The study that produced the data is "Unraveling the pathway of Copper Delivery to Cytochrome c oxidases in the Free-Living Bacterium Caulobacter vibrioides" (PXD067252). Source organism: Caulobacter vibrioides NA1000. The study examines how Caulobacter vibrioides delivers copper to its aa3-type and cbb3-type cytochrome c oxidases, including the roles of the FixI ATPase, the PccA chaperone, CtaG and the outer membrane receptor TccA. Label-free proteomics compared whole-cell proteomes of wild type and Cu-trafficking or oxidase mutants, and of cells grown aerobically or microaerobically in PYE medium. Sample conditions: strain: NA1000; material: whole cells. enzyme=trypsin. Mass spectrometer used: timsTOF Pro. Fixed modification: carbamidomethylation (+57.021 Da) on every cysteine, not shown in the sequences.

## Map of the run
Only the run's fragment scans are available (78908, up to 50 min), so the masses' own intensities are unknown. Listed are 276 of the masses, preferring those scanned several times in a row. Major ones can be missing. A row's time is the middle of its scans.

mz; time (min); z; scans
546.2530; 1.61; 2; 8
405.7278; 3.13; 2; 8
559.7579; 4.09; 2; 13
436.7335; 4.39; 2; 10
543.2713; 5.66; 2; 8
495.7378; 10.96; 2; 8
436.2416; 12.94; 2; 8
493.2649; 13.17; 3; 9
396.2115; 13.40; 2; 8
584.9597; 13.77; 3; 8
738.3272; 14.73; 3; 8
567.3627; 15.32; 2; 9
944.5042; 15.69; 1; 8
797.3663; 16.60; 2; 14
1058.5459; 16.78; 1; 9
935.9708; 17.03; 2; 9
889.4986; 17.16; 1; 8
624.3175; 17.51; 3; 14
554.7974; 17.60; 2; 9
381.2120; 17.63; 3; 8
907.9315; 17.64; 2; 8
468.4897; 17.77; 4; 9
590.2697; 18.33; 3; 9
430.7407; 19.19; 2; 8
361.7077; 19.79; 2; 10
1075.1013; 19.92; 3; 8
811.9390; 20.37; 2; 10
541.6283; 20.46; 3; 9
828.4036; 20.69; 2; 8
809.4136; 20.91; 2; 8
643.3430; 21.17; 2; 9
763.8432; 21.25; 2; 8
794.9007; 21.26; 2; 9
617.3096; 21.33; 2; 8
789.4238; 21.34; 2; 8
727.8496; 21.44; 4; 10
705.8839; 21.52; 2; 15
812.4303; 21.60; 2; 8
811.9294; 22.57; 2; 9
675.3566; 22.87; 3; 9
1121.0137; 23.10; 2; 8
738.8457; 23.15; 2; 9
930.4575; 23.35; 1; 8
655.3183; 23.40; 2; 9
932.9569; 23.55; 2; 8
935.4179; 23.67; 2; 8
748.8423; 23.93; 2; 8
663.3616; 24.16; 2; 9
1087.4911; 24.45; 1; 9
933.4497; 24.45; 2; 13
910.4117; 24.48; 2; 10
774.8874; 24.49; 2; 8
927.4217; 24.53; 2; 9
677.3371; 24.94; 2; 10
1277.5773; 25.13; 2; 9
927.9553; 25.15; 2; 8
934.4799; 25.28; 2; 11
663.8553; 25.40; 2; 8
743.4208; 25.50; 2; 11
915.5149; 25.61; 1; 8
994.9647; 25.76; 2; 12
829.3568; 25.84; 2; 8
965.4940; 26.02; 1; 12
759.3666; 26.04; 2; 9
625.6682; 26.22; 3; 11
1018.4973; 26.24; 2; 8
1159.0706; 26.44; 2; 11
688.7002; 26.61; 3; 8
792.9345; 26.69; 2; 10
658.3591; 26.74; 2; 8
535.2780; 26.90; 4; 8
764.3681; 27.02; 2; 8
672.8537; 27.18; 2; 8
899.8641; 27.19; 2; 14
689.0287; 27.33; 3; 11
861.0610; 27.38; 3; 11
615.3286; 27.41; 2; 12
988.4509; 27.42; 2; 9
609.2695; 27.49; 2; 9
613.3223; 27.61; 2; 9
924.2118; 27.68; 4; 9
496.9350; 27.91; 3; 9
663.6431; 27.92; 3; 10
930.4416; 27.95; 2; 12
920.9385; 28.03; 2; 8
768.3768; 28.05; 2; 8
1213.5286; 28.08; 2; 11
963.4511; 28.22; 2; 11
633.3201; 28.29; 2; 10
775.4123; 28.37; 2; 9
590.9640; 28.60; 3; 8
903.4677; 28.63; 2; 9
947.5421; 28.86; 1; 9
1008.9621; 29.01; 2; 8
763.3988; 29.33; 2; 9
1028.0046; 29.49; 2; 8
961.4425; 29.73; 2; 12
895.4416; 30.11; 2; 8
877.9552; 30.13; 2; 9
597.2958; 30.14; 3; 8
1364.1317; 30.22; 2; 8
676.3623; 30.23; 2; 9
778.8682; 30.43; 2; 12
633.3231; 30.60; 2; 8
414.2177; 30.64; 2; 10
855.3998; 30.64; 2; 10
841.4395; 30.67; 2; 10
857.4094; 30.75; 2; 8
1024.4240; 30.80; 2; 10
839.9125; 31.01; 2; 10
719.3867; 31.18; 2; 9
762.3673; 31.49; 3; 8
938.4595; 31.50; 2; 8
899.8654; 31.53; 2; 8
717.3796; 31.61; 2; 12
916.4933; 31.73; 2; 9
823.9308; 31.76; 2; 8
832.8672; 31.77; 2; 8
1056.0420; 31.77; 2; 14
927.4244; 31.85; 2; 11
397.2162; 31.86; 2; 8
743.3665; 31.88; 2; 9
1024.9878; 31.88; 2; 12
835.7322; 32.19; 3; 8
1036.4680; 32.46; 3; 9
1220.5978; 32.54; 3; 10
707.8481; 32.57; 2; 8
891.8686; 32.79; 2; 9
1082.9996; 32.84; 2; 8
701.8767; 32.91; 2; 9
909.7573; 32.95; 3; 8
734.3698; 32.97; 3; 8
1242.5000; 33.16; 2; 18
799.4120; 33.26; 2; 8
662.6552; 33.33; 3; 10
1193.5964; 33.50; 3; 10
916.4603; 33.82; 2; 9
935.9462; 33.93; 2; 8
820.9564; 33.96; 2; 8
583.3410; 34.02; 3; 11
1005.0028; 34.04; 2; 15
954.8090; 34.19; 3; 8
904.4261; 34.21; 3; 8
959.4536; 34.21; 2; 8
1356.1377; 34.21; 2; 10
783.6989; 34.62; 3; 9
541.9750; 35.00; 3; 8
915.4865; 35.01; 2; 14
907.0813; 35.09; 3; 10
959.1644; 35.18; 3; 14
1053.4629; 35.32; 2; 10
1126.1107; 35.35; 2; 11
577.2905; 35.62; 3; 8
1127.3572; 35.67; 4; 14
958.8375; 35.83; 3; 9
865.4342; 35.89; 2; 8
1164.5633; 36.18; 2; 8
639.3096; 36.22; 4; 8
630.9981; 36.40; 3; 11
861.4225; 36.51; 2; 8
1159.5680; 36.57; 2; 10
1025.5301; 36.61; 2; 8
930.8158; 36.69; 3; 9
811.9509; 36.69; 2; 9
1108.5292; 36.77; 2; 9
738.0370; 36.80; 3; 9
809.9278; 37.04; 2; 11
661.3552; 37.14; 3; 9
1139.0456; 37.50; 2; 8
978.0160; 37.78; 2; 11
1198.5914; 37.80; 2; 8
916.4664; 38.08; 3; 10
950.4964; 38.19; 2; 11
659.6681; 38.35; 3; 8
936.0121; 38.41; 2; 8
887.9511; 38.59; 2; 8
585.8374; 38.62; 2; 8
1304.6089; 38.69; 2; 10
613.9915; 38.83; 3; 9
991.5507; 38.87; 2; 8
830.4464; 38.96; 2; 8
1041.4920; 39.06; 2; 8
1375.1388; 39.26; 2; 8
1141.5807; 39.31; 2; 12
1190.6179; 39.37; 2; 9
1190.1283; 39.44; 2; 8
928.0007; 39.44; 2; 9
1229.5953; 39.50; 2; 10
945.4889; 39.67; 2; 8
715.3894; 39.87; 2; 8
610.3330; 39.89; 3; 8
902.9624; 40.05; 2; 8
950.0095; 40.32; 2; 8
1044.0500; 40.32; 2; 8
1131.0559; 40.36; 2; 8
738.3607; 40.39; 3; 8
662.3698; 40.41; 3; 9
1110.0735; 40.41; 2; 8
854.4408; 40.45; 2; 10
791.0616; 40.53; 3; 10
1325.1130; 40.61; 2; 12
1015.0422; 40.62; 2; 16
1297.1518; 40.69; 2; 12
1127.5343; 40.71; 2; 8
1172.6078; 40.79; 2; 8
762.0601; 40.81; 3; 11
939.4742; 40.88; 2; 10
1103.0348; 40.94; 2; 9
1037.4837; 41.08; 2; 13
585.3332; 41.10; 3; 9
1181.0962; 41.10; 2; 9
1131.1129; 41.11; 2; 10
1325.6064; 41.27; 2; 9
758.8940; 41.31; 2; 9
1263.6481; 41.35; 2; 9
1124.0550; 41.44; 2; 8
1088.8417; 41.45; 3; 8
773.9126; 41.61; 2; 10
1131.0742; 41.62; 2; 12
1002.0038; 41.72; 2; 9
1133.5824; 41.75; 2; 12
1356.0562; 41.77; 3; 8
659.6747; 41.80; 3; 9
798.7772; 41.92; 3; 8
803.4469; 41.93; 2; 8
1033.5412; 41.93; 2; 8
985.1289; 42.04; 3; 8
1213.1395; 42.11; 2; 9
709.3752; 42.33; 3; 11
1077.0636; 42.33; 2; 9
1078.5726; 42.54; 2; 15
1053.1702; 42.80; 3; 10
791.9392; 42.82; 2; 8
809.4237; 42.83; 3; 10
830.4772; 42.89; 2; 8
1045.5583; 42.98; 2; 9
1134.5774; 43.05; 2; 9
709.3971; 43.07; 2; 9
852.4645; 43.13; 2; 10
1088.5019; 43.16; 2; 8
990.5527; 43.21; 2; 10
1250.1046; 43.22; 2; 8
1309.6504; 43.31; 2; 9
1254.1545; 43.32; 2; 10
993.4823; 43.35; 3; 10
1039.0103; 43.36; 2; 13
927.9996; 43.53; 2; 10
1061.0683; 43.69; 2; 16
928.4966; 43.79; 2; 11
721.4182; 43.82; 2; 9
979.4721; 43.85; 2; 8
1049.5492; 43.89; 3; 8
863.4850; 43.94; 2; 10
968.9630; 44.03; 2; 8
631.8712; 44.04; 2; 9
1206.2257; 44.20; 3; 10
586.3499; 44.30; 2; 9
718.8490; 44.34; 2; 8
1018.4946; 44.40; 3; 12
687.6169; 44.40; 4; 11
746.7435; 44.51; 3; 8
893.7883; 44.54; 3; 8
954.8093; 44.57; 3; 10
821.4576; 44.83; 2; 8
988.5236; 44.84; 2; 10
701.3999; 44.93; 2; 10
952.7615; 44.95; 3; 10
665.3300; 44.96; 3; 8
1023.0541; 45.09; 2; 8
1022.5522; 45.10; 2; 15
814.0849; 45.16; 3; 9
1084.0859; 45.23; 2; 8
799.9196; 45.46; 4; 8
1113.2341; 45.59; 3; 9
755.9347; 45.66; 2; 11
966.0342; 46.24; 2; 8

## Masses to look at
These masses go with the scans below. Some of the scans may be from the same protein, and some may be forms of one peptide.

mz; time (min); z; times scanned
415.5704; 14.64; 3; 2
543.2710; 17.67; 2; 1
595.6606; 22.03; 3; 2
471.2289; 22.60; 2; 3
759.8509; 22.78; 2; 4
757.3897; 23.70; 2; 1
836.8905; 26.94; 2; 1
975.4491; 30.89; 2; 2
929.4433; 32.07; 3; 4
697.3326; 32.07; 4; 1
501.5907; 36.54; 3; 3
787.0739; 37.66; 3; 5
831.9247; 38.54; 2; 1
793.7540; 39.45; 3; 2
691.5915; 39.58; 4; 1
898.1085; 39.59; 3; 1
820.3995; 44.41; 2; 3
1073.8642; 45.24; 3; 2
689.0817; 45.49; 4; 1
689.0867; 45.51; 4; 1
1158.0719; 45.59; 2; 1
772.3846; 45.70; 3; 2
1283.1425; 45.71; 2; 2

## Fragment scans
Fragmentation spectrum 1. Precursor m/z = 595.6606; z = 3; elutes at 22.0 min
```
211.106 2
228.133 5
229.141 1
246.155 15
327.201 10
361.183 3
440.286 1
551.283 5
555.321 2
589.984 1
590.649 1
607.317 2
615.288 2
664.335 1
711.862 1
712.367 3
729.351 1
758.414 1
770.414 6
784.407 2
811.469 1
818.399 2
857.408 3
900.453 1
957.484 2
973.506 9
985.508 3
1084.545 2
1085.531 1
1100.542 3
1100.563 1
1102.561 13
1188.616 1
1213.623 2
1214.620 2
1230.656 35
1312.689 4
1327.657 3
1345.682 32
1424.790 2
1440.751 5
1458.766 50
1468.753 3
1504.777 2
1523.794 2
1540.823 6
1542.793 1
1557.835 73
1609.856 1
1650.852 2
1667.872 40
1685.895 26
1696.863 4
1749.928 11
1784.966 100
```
Potential peptides:
1. VQVLDKQGATIRDDAR (0.99)
Fragment matches: 211.106 -> b2-NH3 | 228.133 -> b2 | 246.155 -> y2 | 327.201 -> b3 | 361.183 -> y3 | 440.286 -> b4 | 589.984 -> prec-NH3+++ | 607.317 -> y11-NH3++ | 615.288 -> y5-NH3 | 664.335 -> y12-H2O++ | 770.414 -> b14++ | 811.469 -> b7 | 900.453 -> y8-NH3 | 957.484 -> y9-NH3 | 1084.545 -> y10-H2O | 1085.531 -> y10-NH3 | 1102.561 -> y10 | 1213.623 -> y11-NH3 | 1214.620 -> y11-NH3 iso1 | 1230.656 -> y11 | 1345.682 -> y12 | 1424.790 -> b13 | 1440.751 -> y13-H2O | 1458.766 -> y13 | 1540.823 -> y14-NH3 | 1557.835 -> y14 | 1667.872 -> y15-H2O | 1685.895 -> y15 | 1784.966 -> prec

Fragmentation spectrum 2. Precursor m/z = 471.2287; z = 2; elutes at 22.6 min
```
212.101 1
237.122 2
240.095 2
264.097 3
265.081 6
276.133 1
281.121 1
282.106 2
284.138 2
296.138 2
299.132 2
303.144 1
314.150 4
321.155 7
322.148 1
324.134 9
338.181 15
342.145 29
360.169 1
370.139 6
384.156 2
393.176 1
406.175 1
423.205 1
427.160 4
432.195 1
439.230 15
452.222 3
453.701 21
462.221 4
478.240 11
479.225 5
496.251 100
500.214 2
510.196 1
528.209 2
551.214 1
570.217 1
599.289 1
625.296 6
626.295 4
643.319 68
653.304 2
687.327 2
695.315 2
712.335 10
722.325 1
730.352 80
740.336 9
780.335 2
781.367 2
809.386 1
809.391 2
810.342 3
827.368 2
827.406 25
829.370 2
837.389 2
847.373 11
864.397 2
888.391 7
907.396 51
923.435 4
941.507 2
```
Potential peptides:
1. NPSFGTYR (0.99)
Fragment matches: 212.101 -> b2 | 281.121 -> b3-H2O | 282.106 -> b3-NH3 | 299.132 -> b3 | 321.155 -> y2-NH3 | 338.181 -> y2 | 393.176 -> int SFGT | 439.230 -> y3 | 462.221 -> prec-H2O++ | 478.240 -> y4-H2O | 479.225 -> y4-NH3 | 496.251 -> y4 | 626.295 -> y5-NH3 | 643.319 -> y5 | 712.335 -> y6-H2O | 730.352 -> y6 | 809.391 -> y7-H2O | 827.406 -> y7

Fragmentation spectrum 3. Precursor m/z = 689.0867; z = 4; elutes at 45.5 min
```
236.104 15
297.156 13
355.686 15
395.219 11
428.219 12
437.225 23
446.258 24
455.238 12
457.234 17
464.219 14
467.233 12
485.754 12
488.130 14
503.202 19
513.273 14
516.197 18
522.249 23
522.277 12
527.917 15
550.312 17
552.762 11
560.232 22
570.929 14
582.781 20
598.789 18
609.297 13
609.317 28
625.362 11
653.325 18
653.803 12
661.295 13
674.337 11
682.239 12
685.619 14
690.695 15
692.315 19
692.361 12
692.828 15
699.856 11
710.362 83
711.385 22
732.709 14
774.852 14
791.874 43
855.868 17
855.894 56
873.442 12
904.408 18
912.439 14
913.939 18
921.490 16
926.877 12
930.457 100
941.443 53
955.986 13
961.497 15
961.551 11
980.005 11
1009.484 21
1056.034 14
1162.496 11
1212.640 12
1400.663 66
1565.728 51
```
Potential peptides:
1. GSKDDFGFIHNLSYELGYTYGELK (0.90)
Fragment matches: 355.686 -> y6++ | 428.219 -> y7-H2O++ | 437.225 -> y7++ | 446.258 -> y4 | 455.238 -> int GFIH | 503.202 -> b5 | 513.273 -> y9-H2O++ | 522.277 -> y9++ | 527.917 -> b14+++ | 552.762 -> b10++ | 570.929 -> b15+++ | 609.317 -> y5 | 692.361 -> y6-H2O | 710.362 -> y6 | 855.894 -> b15++ | 873.442 -> y7 | 912.439 -> b16++ | 930.457 -> y8 | 1400.663 -> b13-H2O

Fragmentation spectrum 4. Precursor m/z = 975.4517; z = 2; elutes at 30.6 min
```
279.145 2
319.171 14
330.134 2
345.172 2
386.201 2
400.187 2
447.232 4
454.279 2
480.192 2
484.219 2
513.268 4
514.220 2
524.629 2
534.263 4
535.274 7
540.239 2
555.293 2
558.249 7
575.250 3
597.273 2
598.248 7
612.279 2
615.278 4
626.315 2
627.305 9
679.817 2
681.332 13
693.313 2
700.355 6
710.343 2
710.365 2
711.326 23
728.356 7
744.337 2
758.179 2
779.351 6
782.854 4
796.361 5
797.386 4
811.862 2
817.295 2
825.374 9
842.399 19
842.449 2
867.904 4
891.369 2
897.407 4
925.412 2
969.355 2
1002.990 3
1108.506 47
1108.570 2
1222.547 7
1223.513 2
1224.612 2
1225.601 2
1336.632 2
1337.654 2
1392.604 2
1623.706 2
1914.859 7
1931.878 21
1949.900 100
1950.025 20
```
Potential peptides:
1. TNIGGDGLNPNTDFSQGSR (0.99)
Fragment matches: 319.171 -> y3 | 386.201 -> b4 | 447.232 -> y4 | 534.263 -> y5 | 540.239 -> b6-H2O | 558.249 -> b6 | 575.250 -> int PNTDF | 597.273 -> b7-H2O | 598.248 -> b7-NH3 | 615.278 -> b7 | 681.332 -> y6 | 710.343 -> b8-H2O | 711.326 -> b8-NH3 | 728.356 -> b8 | 782.854 -> y15++ | 796.361 -> y7 | 825.374 -> b9-NH3 | 842.399 -> b9 | 867.904 -> y17++ | 897.407 -> y8 | 1108.506 -> y10 | 1222.547 -> y11 | 1949.900 -> prec

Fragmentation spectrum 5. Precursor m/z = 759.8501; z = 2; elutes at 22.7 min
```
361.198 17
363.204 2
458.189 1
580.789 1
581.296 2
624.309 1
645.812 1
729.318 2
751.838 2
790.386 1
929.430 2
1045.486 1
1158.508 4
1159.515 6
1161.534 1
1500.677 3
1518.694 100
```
Potential peptides:
1. NDEVRDSQVDWR (0.90)
Fragment matches: 361.198 -> y2 | 458.189 -> b4 | 580.789 -> y9++ | 729.318 -> b6 | 790.386 -> y6 | 1158.508 -> b10 | 1159.515 -> b10 iso1 | 1518.694 -> prec

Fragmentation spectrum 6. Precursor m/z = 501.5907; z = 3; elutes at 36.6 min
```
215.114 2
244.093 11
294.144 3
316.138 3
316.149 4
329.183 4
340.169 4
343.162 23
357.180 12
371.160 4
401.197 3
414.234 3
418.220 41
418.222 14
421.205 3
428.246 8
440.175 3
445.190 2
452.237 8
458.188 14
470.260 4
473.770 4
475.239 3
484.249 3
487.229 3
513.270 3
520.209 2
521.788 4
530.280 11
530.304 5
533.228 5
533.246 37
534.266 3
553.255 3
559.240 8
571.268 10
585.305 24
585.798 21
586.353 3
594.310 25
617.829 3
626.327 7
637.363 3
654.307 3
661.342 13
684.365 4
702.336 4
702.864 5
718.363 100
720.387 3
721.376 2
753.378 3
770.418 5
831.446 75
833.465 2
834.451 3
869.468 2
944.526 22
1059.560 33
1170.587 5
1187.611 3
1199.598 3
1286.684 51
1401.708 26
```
Potential peptides:
1. TDVQDIIGKDWGR (0.99)
Fragment matches: 215.114 -> y2-NH3 | 244.093 -> int QD | 316.149 -> b3 | 343.162 -> int DVQ | 401.197 -> y3-NH3 | 414.234 -> int IGKD | 418.220 -> y3 | 458.188 -> int DVQD | 470.260 -> int QDII | 487.229 -> int GKDW | 530.280 -> y9++ | 533.246 -> y4 | 534.266 -> b10-H2O++ | 559.240 -> b5 | 585.305 -> y10-H2O++ | 585.798 -> y10-NH3++ | 594.310 -> y10++ | 654.307 -> b6-H2O | 661.342 -> y5 | 718.363 -> y6 | 831.446 -> y7 | 944.526 -> y8 | 1059.560 -> y9 | 1170.587 -> y10-NH3 | 1187.611 -> y10 | 1286.684 -> y11 | 1401.708 -> y12

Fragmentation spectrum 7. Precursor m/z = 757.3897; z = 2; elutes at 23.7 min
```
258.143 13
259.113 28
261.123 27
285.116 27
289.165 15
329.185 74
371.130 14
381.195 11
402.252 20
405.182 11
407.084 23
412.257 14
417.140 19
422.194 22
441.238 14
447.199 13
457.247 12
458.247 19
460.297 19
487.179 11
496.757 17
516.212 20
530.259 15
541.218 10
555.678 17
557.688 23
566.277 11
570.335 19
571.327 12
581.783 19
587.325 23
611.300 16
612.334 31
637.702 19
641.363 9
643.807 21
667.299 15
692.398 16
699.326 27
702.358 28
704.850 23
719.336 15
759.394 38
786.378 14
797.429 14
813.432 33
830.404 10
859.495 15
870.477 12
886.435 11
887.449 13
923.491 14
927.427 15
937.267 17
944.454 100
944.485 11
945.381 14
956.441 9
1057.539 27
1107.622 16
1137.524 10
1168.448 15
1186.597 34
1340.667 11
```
Potential peptides:
1. GTVAQINQDGQLNR (0.99)
Fragment matches: 258.143 -> b3 | 289.165 -> y2 | 329.185 -> b4 | 402.252 -> y3 | 412.257 -> int VAQI | 457.247 -> b5 | 570.335 -> b6 | 587.325 -> y5 | 702.358 -> y6 | 830.404 -> y7 | 927.427 -> y8-NH3 | 944.454 -> y8 | 1057.539 -> y9

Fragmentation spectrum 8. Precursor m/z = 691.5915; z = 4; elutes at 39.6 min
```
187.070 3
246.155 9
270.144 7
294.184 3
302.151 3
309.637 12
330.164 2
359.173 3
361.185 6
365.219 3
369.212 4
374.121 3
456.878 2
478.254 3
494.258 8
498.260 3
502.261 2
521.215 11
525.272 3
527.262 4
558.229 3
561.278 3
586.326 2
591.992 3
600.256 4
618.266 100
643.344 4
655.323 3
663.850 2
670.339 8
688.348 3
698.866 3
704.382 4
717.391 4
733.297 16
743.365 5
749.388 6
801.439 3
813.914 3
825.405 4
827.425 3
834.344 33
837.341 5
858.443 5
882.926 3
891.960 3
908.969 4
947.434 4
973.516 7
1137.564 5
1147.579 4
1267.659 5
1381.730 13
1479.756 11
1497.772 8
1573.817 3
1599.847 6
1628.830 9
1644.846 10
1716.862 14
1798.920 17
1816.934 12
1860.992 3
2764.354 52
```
Potential peptides:
1. APTLGETFRPPTQTFATITDPCDAR (0.99)
Fragment matches: 187.070 -> int GE | 246.155 -> y2 | 270.144 -> b3 | 309.637 -> y5++ | 330.164 -> int ITD | 361.185 -> y3 | 365.219 -> b4-H2O | 369.212 -> int PTLG | 478.254 -> b9-H2O++ | 498.260 -> int PTLGE | 521.215 -> y4 | 525.272 -> int PPTQT | 600.256 -> y5-H2O | 618.266 -> y5 | 670.339 -> b7 | 698.866 -> b13++ | 733.297 -> y6 | 749.388 -> b14++ | 813.914 -> b15-H2O++ | 834.344 -> y7 | 858.443 -> b16++ | 908.969 -> b17++ | 947.434 -> y8 | 973.516 -> b9 | 1479.756 -> b14-H2O | 1497.772 -> b14 | 1644.846 -> b15 | 1798.920 -> b17-H2O | 1816.934 -> b17

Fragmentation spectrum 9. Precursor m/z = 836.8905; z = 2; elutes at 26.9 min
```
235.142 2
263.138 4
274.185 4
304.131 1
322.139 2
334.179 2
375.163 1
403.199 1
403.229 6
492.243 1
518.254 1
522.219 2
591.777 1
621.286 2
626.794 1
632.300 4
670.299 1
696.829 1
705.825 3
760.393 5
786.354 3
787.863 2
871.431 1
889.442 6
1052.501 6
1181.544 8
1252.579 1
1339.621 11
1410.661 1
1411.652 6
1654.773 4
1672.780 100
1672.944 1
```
Potential peptides:
1. VYASAEYEKNDEVR (0.99)
Fragment matches: 235.142 -> a2 | 263.138 -> b2 | 274.185 -> y2 | 304.131 -> int YAS-H2O | 322.139 -> int YAS | 334.179 -> b3 | 403.199 -> b4-H2O | 403.229 -> y3 | 492.243 -> b5 | 518.254 -> y4 | 621.286 -> b6 | 626.794 -> y10++ | 632.300 -> y5 | 670.299 -> y11++ | 696.829 -> y12-H2O++ | 705.825 -> y12++ | 760.393 -> y6 | 871.431 -> y7-H2O | 889.442 -> y7 | 1052.501 -> y8 | 1181.544 -> y9 | 1252.579 -> y10 | 1339.621 -> y11 | 1410.661 -> y12 | 1672.780 -> prec

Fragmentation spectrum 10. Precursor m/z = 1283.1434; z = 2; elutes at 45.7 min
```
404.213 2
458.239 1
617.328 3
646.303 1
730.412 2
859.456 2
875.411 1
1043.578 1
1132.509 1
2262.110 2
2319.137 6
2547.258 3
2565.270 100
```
Potential peptides:
1. VFGPGGMTQDAANYLLAEINVQEK (0.90)
Fragment matches: 404.213 -> y3 | 458.239 -> b5 | 617.328 -> y5 | 646.303 -> b7 | 730.412 -> y6 | 859.456 -> y7 | 875.411 -> b9 | 1043.578 -> y9 | 1132.509 -> b12 | 2262.110 -> y21 | 2319.137 -> y22 | 2565.270 -> prec

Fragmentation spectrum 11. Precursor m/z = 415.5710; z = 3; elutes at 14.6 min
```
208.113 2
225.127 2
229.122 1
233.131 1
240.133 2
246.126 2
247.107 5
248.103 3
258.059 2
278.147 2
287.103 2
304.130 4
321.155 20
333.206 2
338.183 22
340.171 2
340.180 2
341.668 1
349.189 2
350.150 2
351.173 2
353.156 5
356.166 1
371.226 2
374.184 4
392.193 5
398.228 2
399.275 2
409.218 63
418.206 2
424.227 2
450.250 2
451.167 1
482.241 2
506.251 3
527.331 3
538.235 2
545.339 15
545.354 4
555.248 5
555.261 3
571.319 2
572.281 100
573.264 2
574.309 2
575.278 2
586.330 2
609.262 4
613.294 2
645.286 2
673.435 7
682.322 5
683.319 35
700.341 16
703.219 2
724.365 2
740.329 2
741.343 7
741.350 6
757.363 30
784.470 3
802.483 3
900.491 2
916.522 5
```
Potential peptides:
1. SQLNEKELKR (0.90)
Fragment matches: 399.275 -> y3-NH3 | 450.250 -> y7-NH3++ | 527.331 -> y4-H2O | 545.339 -> y4 | 555.248 -> b5-NH3 | 673.435 -> y5 | 784.470 -> y6-H2O | 802.483 -> y6 | 916.522 -> y7
Another precursor seems to contribute: AGQYAYR (2+, m/z 414.70): 338.183 -> y2 | 409.218 -> y3 | 572.281 -> y4 | 700.341 -> y5 | 757.363 -> y6

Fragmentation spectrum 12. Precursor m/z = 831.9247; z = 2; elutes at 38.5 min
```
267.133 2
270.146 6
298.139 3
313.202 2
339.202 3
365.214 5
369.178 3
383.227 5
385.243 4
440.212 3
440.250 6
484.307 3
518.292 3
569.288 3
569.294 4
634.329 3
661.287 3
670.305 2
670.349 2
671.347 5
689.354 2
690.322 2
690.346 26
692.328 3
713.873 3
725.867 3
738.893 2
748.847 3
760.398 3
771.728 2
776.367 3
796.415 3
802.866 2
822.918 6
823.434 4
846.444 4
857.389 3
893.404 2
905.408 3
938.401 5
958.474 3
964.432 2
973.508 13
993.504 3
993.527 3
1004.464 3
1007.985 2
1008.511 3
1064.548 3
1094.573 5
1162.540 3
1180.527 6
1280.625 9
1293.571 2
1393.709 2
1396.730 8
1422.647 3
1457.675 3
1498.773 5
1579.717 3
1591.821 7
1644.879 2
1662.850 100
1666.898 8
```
Against scan 8, the neutral mass is about 1100.50 Da lighter. Shared peaks include that scan's b3, b7 and b9.
Potential peptides:
1. APTLGETFRPPTQTF (0.99)
Fragment matches: 267.133 -> y2 | 270.146 -> b3 | 365.214 -> b4-H2O | 383.227 -> b4 | 440.250 -> b5 | 569.294 -> b6 | 670.349 -> b7 | 690.346 -> y6 | 796.415 -> y14++ | 822.918 -> prec-H2O++ | 846.444 -> y7 | 973.508 -> b9 | 993.504 -> y8 | 1094.573 -> y9 | 1280.625 -> y11 | 1393.709 -> y12 | 1396.730 -> b13 | 1591.821 -> y14 | 1662.850 -> prec

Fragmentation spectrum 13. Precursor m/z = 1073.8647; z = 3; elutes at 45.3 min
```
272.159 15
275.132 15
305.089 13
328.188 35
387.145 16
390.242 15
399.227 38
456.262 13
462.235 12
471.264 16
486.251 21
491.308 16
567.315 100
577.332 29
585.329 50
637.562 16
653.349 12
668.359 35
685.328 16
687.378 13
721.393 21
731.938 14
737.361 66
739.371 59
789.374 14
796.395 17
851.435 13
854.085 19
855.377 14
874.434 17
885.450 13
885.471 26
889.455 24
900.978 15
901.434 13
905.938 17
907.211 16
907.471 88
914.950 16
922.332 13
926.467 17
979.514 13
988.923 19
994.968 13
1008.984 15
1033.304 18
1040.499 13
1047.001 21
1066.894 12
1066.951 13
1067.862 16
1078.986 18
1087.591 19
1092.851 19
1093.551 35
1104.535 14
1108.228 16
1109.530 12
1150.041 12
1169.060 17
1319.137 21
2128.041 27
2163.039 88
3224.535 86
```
Potential peptides:
1. DVIASVTAQTAANQCVNGDVLNAGICSTITR (0.90)
Fragment matches: 272.159 -> int IAS | 328.188 -> b3 | 399.227 -> b4 | 567.315 -> b6-H2O | 577.332 -> y5 | 585.329 -> b6 | 668.359 -> b7-H2O | 737.361 -> y6 | 885.471 -> b9 | 889.455 -> y8-H2O | 907.471 -> y8 | 1067.862 -> prec-H2O+++ | 2128.041 -> b21 | 2163.039 -> y20

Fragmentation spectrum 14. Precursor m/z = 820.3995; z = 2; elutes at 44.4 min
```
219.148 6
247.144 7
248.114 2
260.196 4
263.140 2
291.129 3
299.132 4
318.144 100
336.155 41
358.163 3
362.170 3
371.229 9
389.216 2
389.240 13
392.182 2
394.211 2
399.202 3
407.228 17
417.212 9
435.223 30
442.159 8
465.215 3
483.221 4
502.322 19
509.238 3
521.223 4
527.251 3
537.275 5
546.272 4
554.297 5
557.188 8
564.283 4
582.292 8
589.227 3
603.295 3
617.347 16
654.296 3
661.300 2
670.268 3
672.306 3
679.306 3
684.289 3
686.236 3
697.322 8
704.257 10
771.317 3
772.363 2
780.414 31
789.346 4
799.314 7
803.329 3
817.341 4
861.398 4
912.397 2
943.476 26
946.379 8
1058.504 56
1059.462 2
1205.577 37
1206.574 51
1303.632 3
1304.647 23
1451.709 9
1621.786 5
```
Potential peptides:
1. STFVFDYYDIEIK (0.99)
Fragment matches: 219.148 -> int FV-CO | 247.144 -> int FV | 260.196 -> y2 | 318.144 -> b3-H2O | 336.155 -> b3 | 358.163 -> int DIE | 362.170 -> int VFD | 371.229 -> y3-H2O | 389.240 -> y3 | 392.182 -> int YDI | 394.211 -> int FVF | 407.228 -> a4 | 417.212 -> b4-H2O | 435.223 -> b4 | 442.159 -> int DYY | 502.322 -> y4 | 509.238 -> int FVFD | 521.223 -> int YDIE | 554.297 -> a5 | 557.188 -> int DYYD | 564.283 -> b5-H2O | 582.292 -> b5 | 589.227 -> int FDYY | 603.295 -> y9++ | 617.347 -> y5 | 679.306 -> b6-H2O | 697.322 -> b6 | 780.414 -> y6 | 943.476 -> y7 | 1058.504 -> y8 | 1205.577 -> y9 | 1206.574 -> y9 iso1 | 1304.647 -> y10 | 1451.709 -> y11

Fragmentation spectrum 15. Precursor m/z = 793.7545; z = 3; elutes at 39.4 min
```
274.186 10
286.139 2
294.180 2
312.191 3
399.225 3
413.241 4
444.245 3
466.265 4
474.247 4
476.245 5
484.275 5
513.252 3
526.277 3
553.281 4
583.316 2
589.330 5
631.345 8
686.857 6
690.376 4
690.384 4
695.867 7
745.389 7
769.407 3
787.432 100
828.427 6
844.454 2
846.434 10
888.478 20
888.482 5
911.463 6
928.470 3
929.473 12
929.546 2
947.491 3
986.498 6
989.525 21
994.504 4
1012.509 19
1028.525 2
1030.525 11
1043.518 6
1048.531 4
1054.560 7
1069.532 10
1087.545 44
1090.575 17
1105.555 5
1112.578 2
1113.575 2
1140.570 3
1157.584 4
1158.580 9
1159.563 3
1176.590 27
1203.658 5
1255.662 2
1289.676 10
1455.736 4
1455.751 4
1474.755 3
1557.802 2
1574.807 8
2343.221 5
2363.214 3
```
Potential peptides:
1. TPITAFNTTTGAITTTPTISDVR (0.98)
Fragment matches: 274.186 -> y2 | 294.180 -> b3-H2O | 312.191 -> b3 | 399.225 -> int PTIS | 413.241 -> b4 | 466.265 -> b5-H2O | 476.245 -> y4 | 484.275 -> b5 | 589.330 -> y5 | 631.345 -> b6 | 690.376 -> y6 | 745.389 -> b7 | 787.432 -> y7 | 828.427 -> b8-H2O | 846.434 -> b8 | 888.478 -> y8 | 929.473 -> b9-H2O | 947.491 -> b9 | 989.525 -> y9 | 1030.525 -> b10-H2O | 1048.531 -> b10 | 1087.545 -> b11-H2O | 1090.575 -> y10 | 1105.555 -> b11 | 1158.580 -> b12-H2O | 1159.563 -> b12-NH3 | 1176.590 -> b12 | 1203.658 -> y11 | 1289.676 -> b13 | 1474.755 -> b15-NH3 | 1574.807 -> b16-H2O

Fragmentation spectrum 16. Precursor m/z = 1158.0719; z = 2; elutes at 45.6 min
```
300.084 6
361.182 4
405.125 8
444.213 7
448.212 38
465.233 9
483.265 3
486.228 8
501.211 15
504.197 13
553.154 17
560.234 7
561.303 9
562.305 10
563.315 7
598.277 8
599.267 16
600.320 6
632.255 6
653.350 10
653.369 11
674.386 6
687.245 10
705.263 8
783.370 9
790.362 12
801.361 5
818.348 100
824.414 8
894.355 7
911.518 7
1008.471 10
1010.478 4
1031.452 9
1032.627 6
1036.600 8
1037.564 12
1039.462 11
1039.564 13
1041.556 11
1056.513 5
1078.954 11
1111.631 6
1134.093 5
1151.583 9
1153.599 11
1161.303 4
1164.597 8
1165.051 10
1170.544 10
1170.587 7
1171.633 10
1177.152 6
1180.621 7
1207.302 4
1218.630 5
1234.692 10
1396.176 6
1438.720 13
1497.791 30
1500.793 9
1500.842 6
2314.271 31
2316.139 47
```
Potential peptides:
1. DSDVSNSLPDGVLDNILISDAR (0.90)
Fragment matches: 300.084 -> b3-H2O | 361.182 -> y3 | 448.212 -> y4 | 504.197 -> b5 | 561.303 -> y5 | 674.386 -> y6 | 687.245 -> b7-H2O | 705.263 -> b7 | 790.362 -> a8 | 818.348 -> b8 | 1111.631 -> y10-H2O | 1497.791 -> y14

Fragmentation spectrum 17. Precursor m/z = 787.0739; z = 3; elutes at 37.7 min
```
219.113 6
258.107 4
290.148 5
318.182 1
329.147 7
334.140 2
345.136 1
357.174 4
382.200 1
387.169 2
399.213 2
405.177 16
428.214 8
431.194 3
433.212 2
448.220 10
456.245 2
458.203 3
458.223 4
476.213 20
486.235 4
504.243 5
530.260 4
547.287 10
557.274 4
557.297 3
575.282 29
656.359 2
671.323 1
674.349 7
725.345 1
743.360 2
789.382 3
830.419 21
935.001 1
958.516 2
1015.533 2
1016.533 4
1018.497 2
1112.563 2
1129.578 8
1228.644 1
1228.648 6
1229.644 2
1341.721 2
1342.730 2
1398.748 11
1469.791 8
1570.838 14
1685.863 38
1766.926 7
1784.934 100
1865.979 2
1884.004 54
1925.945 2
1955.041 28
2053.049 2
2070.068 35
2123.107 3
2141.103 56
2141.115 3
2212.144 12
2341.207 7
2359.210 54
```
Potential peptides:
1. FAADAVVDTAGIVNGKPGEIVCR (0.99)
Fragment matches: 219.113 -> b2 | 258.107 -> int AAD | 290.148 -> b3 | 329.147 -> int AADA | 387.169 -> b4-H2O | 405.177 -> b4 | 448.220 -> a5 | 458.203 -> b5-H2O | 476.213 -> b5 | 547.287 -> a6 | 557.274 -> b6-H2O | 575.282 -> b6 | 674.349 -> b7 | 789.382 -> b8 | 830.419 -> y7 | 958.516 -> y8 | 1015.533 -> y9 | 1129.578 -> y10 | 1228.648 -> y11 | 1229.644 -> y11 iso1 | 1341.721 -> y12 | 1342.730 -> y12 iso1 | 1398.748 -> y13 | 1469.791 -> y14 | 1570.838 -> y15 | 1685.863 -> y16 | 1766.926 -> y17-H2O | 1784.934 -> y17 | 1865.979 -> y18-H2O | 1884.004 -> y18 | 1955.041 -> y19 | 2053.049 -> y20-NH3 | 2070.068 -> y20 | 2123.107 -> y21-H2O | 2141.103 -> y21 | 2212.144 -> y22 | 2359.210 -> prec

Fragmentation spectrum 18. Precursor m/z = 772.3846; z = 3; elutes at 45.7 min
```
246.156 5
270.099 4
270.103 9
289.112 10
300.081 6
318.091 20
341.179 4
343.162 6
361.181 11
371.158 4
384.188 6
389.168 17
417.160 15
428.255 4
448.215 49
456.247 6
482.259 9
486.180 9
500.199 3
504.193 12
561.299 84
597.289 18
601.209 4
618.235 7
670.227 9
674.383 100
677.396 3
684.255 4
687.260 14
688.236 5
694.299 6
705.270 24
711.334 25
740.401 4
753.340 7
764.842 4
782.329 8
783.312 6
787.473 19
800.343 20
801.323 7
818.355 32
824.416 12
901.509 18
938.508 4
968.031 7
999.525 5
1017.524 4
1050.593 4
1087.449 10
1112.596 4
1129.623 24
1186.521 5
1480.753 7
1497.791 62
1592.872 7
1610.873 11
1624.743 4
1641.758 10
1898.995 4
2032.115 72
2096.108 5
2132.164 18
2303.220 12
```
The same neutral mass as scan 16, at another charge and at about the same time. Recurring here: scan 16's b5, b7, b8, y3, y4, y5, y6 and y14.
Potential peptides:
1. DSDVSNSLPDGVLDNILISDAR (0.99)
Fragment matches: 246.156 -> y2 | 289.112 -> int SNS | 300.081 -> b3-H2O | 318.091 -> b3 | 343.162 -> int LDN | 361.181 -> y3 | 389.168 -> a4 | 417.160 -> b4 | 448.215 -> y4 | 456.247 -> int LDNI | 482.259 -> int PDGVL | 486.180 -> b5-H2O | 504.193 -> b5 | 561.299 -> y5 | 597.289 -> int PDGVLD | 601.209 -> b6-NH3 | 618.235 -> b6 | 674.383 -> y6 | 687.260 -> b7-H2O | 688.236 -> b7-NH3 | 705.270 -> b7 | 740.401 -> y14-H2O++ | 787.473 -> y7 | 800.343 -> b8-H2O | 801.323 -> b8-NH3 | 818.355 -> b8 | 901.509 -> y8 | 999.525 -> y19++ | 1087.449 -> b11 | 1112.596 -> y10-NH3 | 1129.623 -> y10 | 1186.521 -> b12 | 1480.753 -> y14-NH3 | 1497.791 -> y14 | 1592.872 -> y15-H2O | 1610.873 -> y15 | 1624.743 -> b16-NH3 | 1641.758 -> b16 | 1898.995 -> y18

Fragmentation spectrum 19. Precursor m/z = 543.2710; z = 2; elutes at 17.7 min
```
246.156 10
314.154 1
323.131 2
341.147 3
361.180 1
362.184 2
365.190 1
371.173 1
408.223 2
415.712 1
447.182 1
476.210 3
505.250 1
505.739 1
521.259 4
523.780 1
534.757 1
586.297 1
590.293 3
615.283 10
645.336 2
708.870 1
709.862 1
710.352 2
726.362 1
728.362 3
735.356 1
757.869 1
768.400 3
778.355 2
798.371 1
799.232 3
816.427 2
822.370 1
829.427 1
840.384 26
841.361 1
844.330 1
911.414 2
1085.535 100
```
Potential peptides:
1. (-17.03)-QGATIRDDAR (0.99)
Fragment matches: 246.156 -> y2 | 323.131 -> b4-H2O | 341.147 -> b4 | 361.180 -> y3 | 476.210 -> y4 | 534.757 -> prec-NH3++ | 615.283 -> y5-NH3 | 728.362 -> y6-NH3 | 822.370 -> b8-H2O | 829.427 -> y7-NH3 | 840.384 -> b8 | 911.414 -> b9 | 1085.535 -> prec

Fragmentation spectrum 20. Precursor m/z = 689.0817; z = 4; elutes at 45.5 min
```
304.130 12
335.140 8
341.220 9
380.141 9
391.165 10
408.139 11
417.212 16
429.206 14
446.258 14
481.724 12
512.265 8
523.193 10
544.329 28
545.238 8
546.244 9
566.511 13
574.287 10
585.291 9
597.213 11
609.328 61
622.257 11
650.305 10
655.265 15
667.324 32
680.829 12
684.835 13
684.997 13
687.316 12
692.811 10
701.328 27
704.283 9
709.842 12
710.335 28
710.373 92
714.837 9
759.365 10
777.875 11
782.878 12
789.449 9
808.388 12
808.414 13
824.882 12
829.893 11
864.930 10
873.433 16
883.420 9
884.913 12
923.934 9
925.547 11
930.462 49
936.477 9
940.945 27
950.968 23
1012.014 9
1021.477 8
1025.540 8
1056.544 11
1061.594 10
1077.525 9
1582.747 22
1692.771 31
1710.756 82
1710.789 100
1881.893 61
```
The same precursor as scan 3 and at about the same time. Shared peaks include that scan's y4, y5, y6, y7 and y8.
Potential peptides:
1. GSKDDFGFIHNLSYELGYTYGELK (0.90)
Fragment matches: 446.258 -> y4 | 512.265 -> int FIHN | 609.328 -> y5 | 684.835 -> prec-NH3++++ | 701.328 -> b13-NH3++ | 709.842 -> b13++ | 710.373 -> y6 | 873.433 -> y7 | 930.462 -> y8 | 940.945 -> b17++ | 1025.540 -> y9-H2O | 1692.771 -> b15-H2O | 1710.789 -> b15

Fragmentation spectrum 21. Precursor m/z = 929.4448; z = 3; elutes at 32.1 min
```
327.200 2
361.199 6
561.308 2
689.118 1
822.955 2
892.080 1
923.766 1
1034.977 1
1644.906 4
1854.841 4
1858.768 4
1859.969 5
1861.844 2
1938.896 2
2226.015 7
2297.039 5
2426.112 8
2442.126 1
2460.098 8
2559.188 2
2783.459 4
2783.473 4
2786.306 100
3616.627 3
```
Potential peptides:
1. LNVYASAEYEKNDEVRDSQVDWR (0.90)
Fragment matches: 327.200 -> b3 | 361.199 -> y2 | 561.308 -> b5 | 923.766 -> prec-NH3+++ | 1938.896 -> y15 | 2226.015 -> y18 | 2297.039 -> y19 | 2426.112 -> b21 | 2442.126 -> y20-H2O | 2460.098 -> y20 | 2559.188 -> y21 | 2786.306 -> prec

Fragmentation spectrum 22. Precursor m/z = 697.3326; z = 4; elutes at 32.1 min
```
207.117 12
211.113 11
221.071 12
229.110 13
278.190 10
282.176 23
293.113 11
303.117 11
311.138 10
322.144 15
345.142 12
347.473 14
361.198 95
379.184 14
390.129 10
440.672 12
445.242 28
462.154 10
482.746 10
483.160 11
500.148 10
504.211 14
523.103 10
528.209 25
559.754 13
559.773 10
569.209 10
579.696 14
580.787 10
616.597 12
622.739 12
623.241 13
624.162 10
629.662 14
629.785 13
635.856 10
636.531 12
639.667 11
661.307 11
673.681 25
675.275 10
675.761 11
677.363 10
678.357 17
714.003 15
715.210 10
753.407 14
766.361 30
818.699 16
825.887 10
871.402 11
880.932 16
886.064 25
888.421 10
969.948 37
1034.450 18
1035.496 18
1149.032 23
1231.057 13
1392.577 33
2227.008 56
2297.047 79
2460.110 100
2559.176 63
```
The same neutral mass as scan 21, in a different charge state and at about the same time. Shared peaks include scan 21's y2, y19, y20 and y21.
Potential peptides:
1. LNVYASAEYEKNDEVRDSQVDWR (0.90)
Fragment matches: 361.198 -> y2 | 580.787 -> y9++ | 766.361 -> y19+++ | 871.402 -> b22+++ | 888.421 -> y14++ | 969.948 -> y15++ | 1149.032 -> y19++ | 2297.047 -> y19 | 2460.110 -> y20 | 2559.176 -> y21

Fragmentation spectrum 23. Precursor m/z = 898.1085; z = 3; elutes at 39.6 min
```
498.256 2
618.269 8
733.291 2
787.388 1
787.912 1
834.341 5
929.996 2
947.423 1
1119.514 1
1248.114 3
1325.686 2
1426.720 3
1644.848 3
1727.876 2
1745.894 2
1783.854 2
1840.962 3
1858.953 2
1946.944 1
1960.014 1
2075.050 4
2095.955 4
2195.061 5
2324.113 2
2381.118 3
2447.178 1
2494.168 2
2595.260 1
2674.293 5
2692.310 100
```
Relative to scan 8, this peptide measures about 71.03 Da lighter. The peaks in common include that scan's y5, y6, y7 and y8. Moved by the same mass: that scan's b14 to 1426.720 (b13 here), b17 to 1745.894 (b16 here).
Potential peptides:
1. PTLGETFRPPTQTFATITDPCDAR (0.99)
Fragment matches: 498.256 -> b5 | 618.269 -> y5 | 733.291 -> y6 | 834.341 -> y7 | 929.996 -> b17++ | 947.423 -> y8 | 1119.514 -> y10 | 1325.686 -> b12 | 1426.720 -> b13 | 1644.848 -> b15 | 1727.876 -> b16-H2O | 1745.894 -> b16 | 1840.962 -> b17-H2O | 1858.953 -> b17 | 1946.944 -> y17 | 1960.014 -> b18 | 2075.050 -> b19 | 2195.061 -> y19 | 2324.113 -> y20 | 2381.118 -> y21 | 2447.178 -> b22 | 2494.168 -> y22 | 2595.260 -> y23 | 2692.310 -> prec

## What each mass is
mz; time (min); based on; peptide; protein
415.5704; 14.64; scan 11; SQLNEKELKR; TonB-dependent receptor (Q9A430)
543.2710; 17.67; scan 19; (-17.03)-QGATIRDDAR; TonB-dependent receptor (Q9A430)
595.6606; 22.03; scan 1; VQVLDKQGATIRDDAR; TonB-dependent receptor (Q9A430)
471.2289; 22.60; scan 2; NPSFGTYR; TonB-dependent receptor (Q9A430)
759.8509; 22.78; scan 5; NDEVRDSQVDWR; TonB-dependent receptor (Q9A430)
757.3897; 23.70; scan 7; GTVAQINQDGQLNR; TonB-dependent receptor (Q9A430)
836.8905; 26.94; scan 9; VYASAEYEKNDEVR; TonB-dependent receptor (Q9A430)
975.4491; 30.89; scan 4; TNIGGDGLNPNTDFSQGSR; TonB-dependent receptor (Q9A430)
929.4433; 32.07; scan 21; LNVYASAEYEKNDEVRDSQVDWR; TonB-dependent receptor (Q9A430)
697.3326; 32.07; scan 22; LNVYASAEYEKNDEVRDSQVDWR; TonB-dependent receptor (Q9A430)
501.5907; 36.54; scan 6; TDVQDIIGKDWGR; TonB-dependent receptor (Q9A430)
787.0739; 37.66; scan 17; FAADAVVDTAGIVNGKPGEIVCR; TonB-dependent receptor (Q9A430)
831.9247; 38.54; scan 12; APTLGETFRPPTQTF; TonB-dependent receptor (Q9A430)
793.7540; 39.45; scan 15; TPITAFNTTTGAITTTPTISDVR; TonB-dependent receptor (Q9A430)
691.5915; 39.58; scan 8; APTLGETFRPPTQTFATITDPCDAR; TonB-dependent receptor (Q9A430)
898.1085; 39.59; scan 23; PTLGETFRPPTQTFATITDPCDAR; TonB-dependent receptor (Q9A430)
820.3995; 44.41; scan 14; STFVFDYYDIEIK; TonB-dependent receptor (Q9A430)
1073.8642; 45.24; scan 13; DVIASVTAQTAANQCVNGDVLNAGICSTITR; TonB-dependent receptor (Q9A430)
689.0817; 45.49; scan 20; GSKDDFGFIHNLSYELGYTYGELK; TonB-dependent receptor (Q9A430)
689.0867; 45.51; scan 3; GSKDDFGFIHNLSYELGYTYGELK; TonB-dependent receptor (Q9A430)
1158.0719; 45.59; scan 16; DSDVSNSLPDGVLDNILISDAR; TonB-dependent receptor (Q9A430)
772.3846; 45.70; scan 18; DSDVSNSLPDGVLDNILISDAR; TonB-dependent receptor (Q9A430)
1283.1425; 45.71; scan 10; VFGPGGMTQDAANYLLAEINVQEK; TonB-dependent receptor (Q9A430)

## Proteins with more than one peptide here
- Scans 1, 2, 3, 4, 5, 6, 7, 8, 9, 10, 11, 12, 13, 14, 15, 16, 17, 18, 19, 20, 21, 22 and 23: 20 peptides of TonB-dependent receptor (CC_3013, Q9A430). These scans cover residues 199-212, 227-249, 259-280, 342-349, 358-376, 463-485, 496-505, 512-535, 550-588, 616-639, 769-793, 860-903 and 943-955 of its 1105 residues.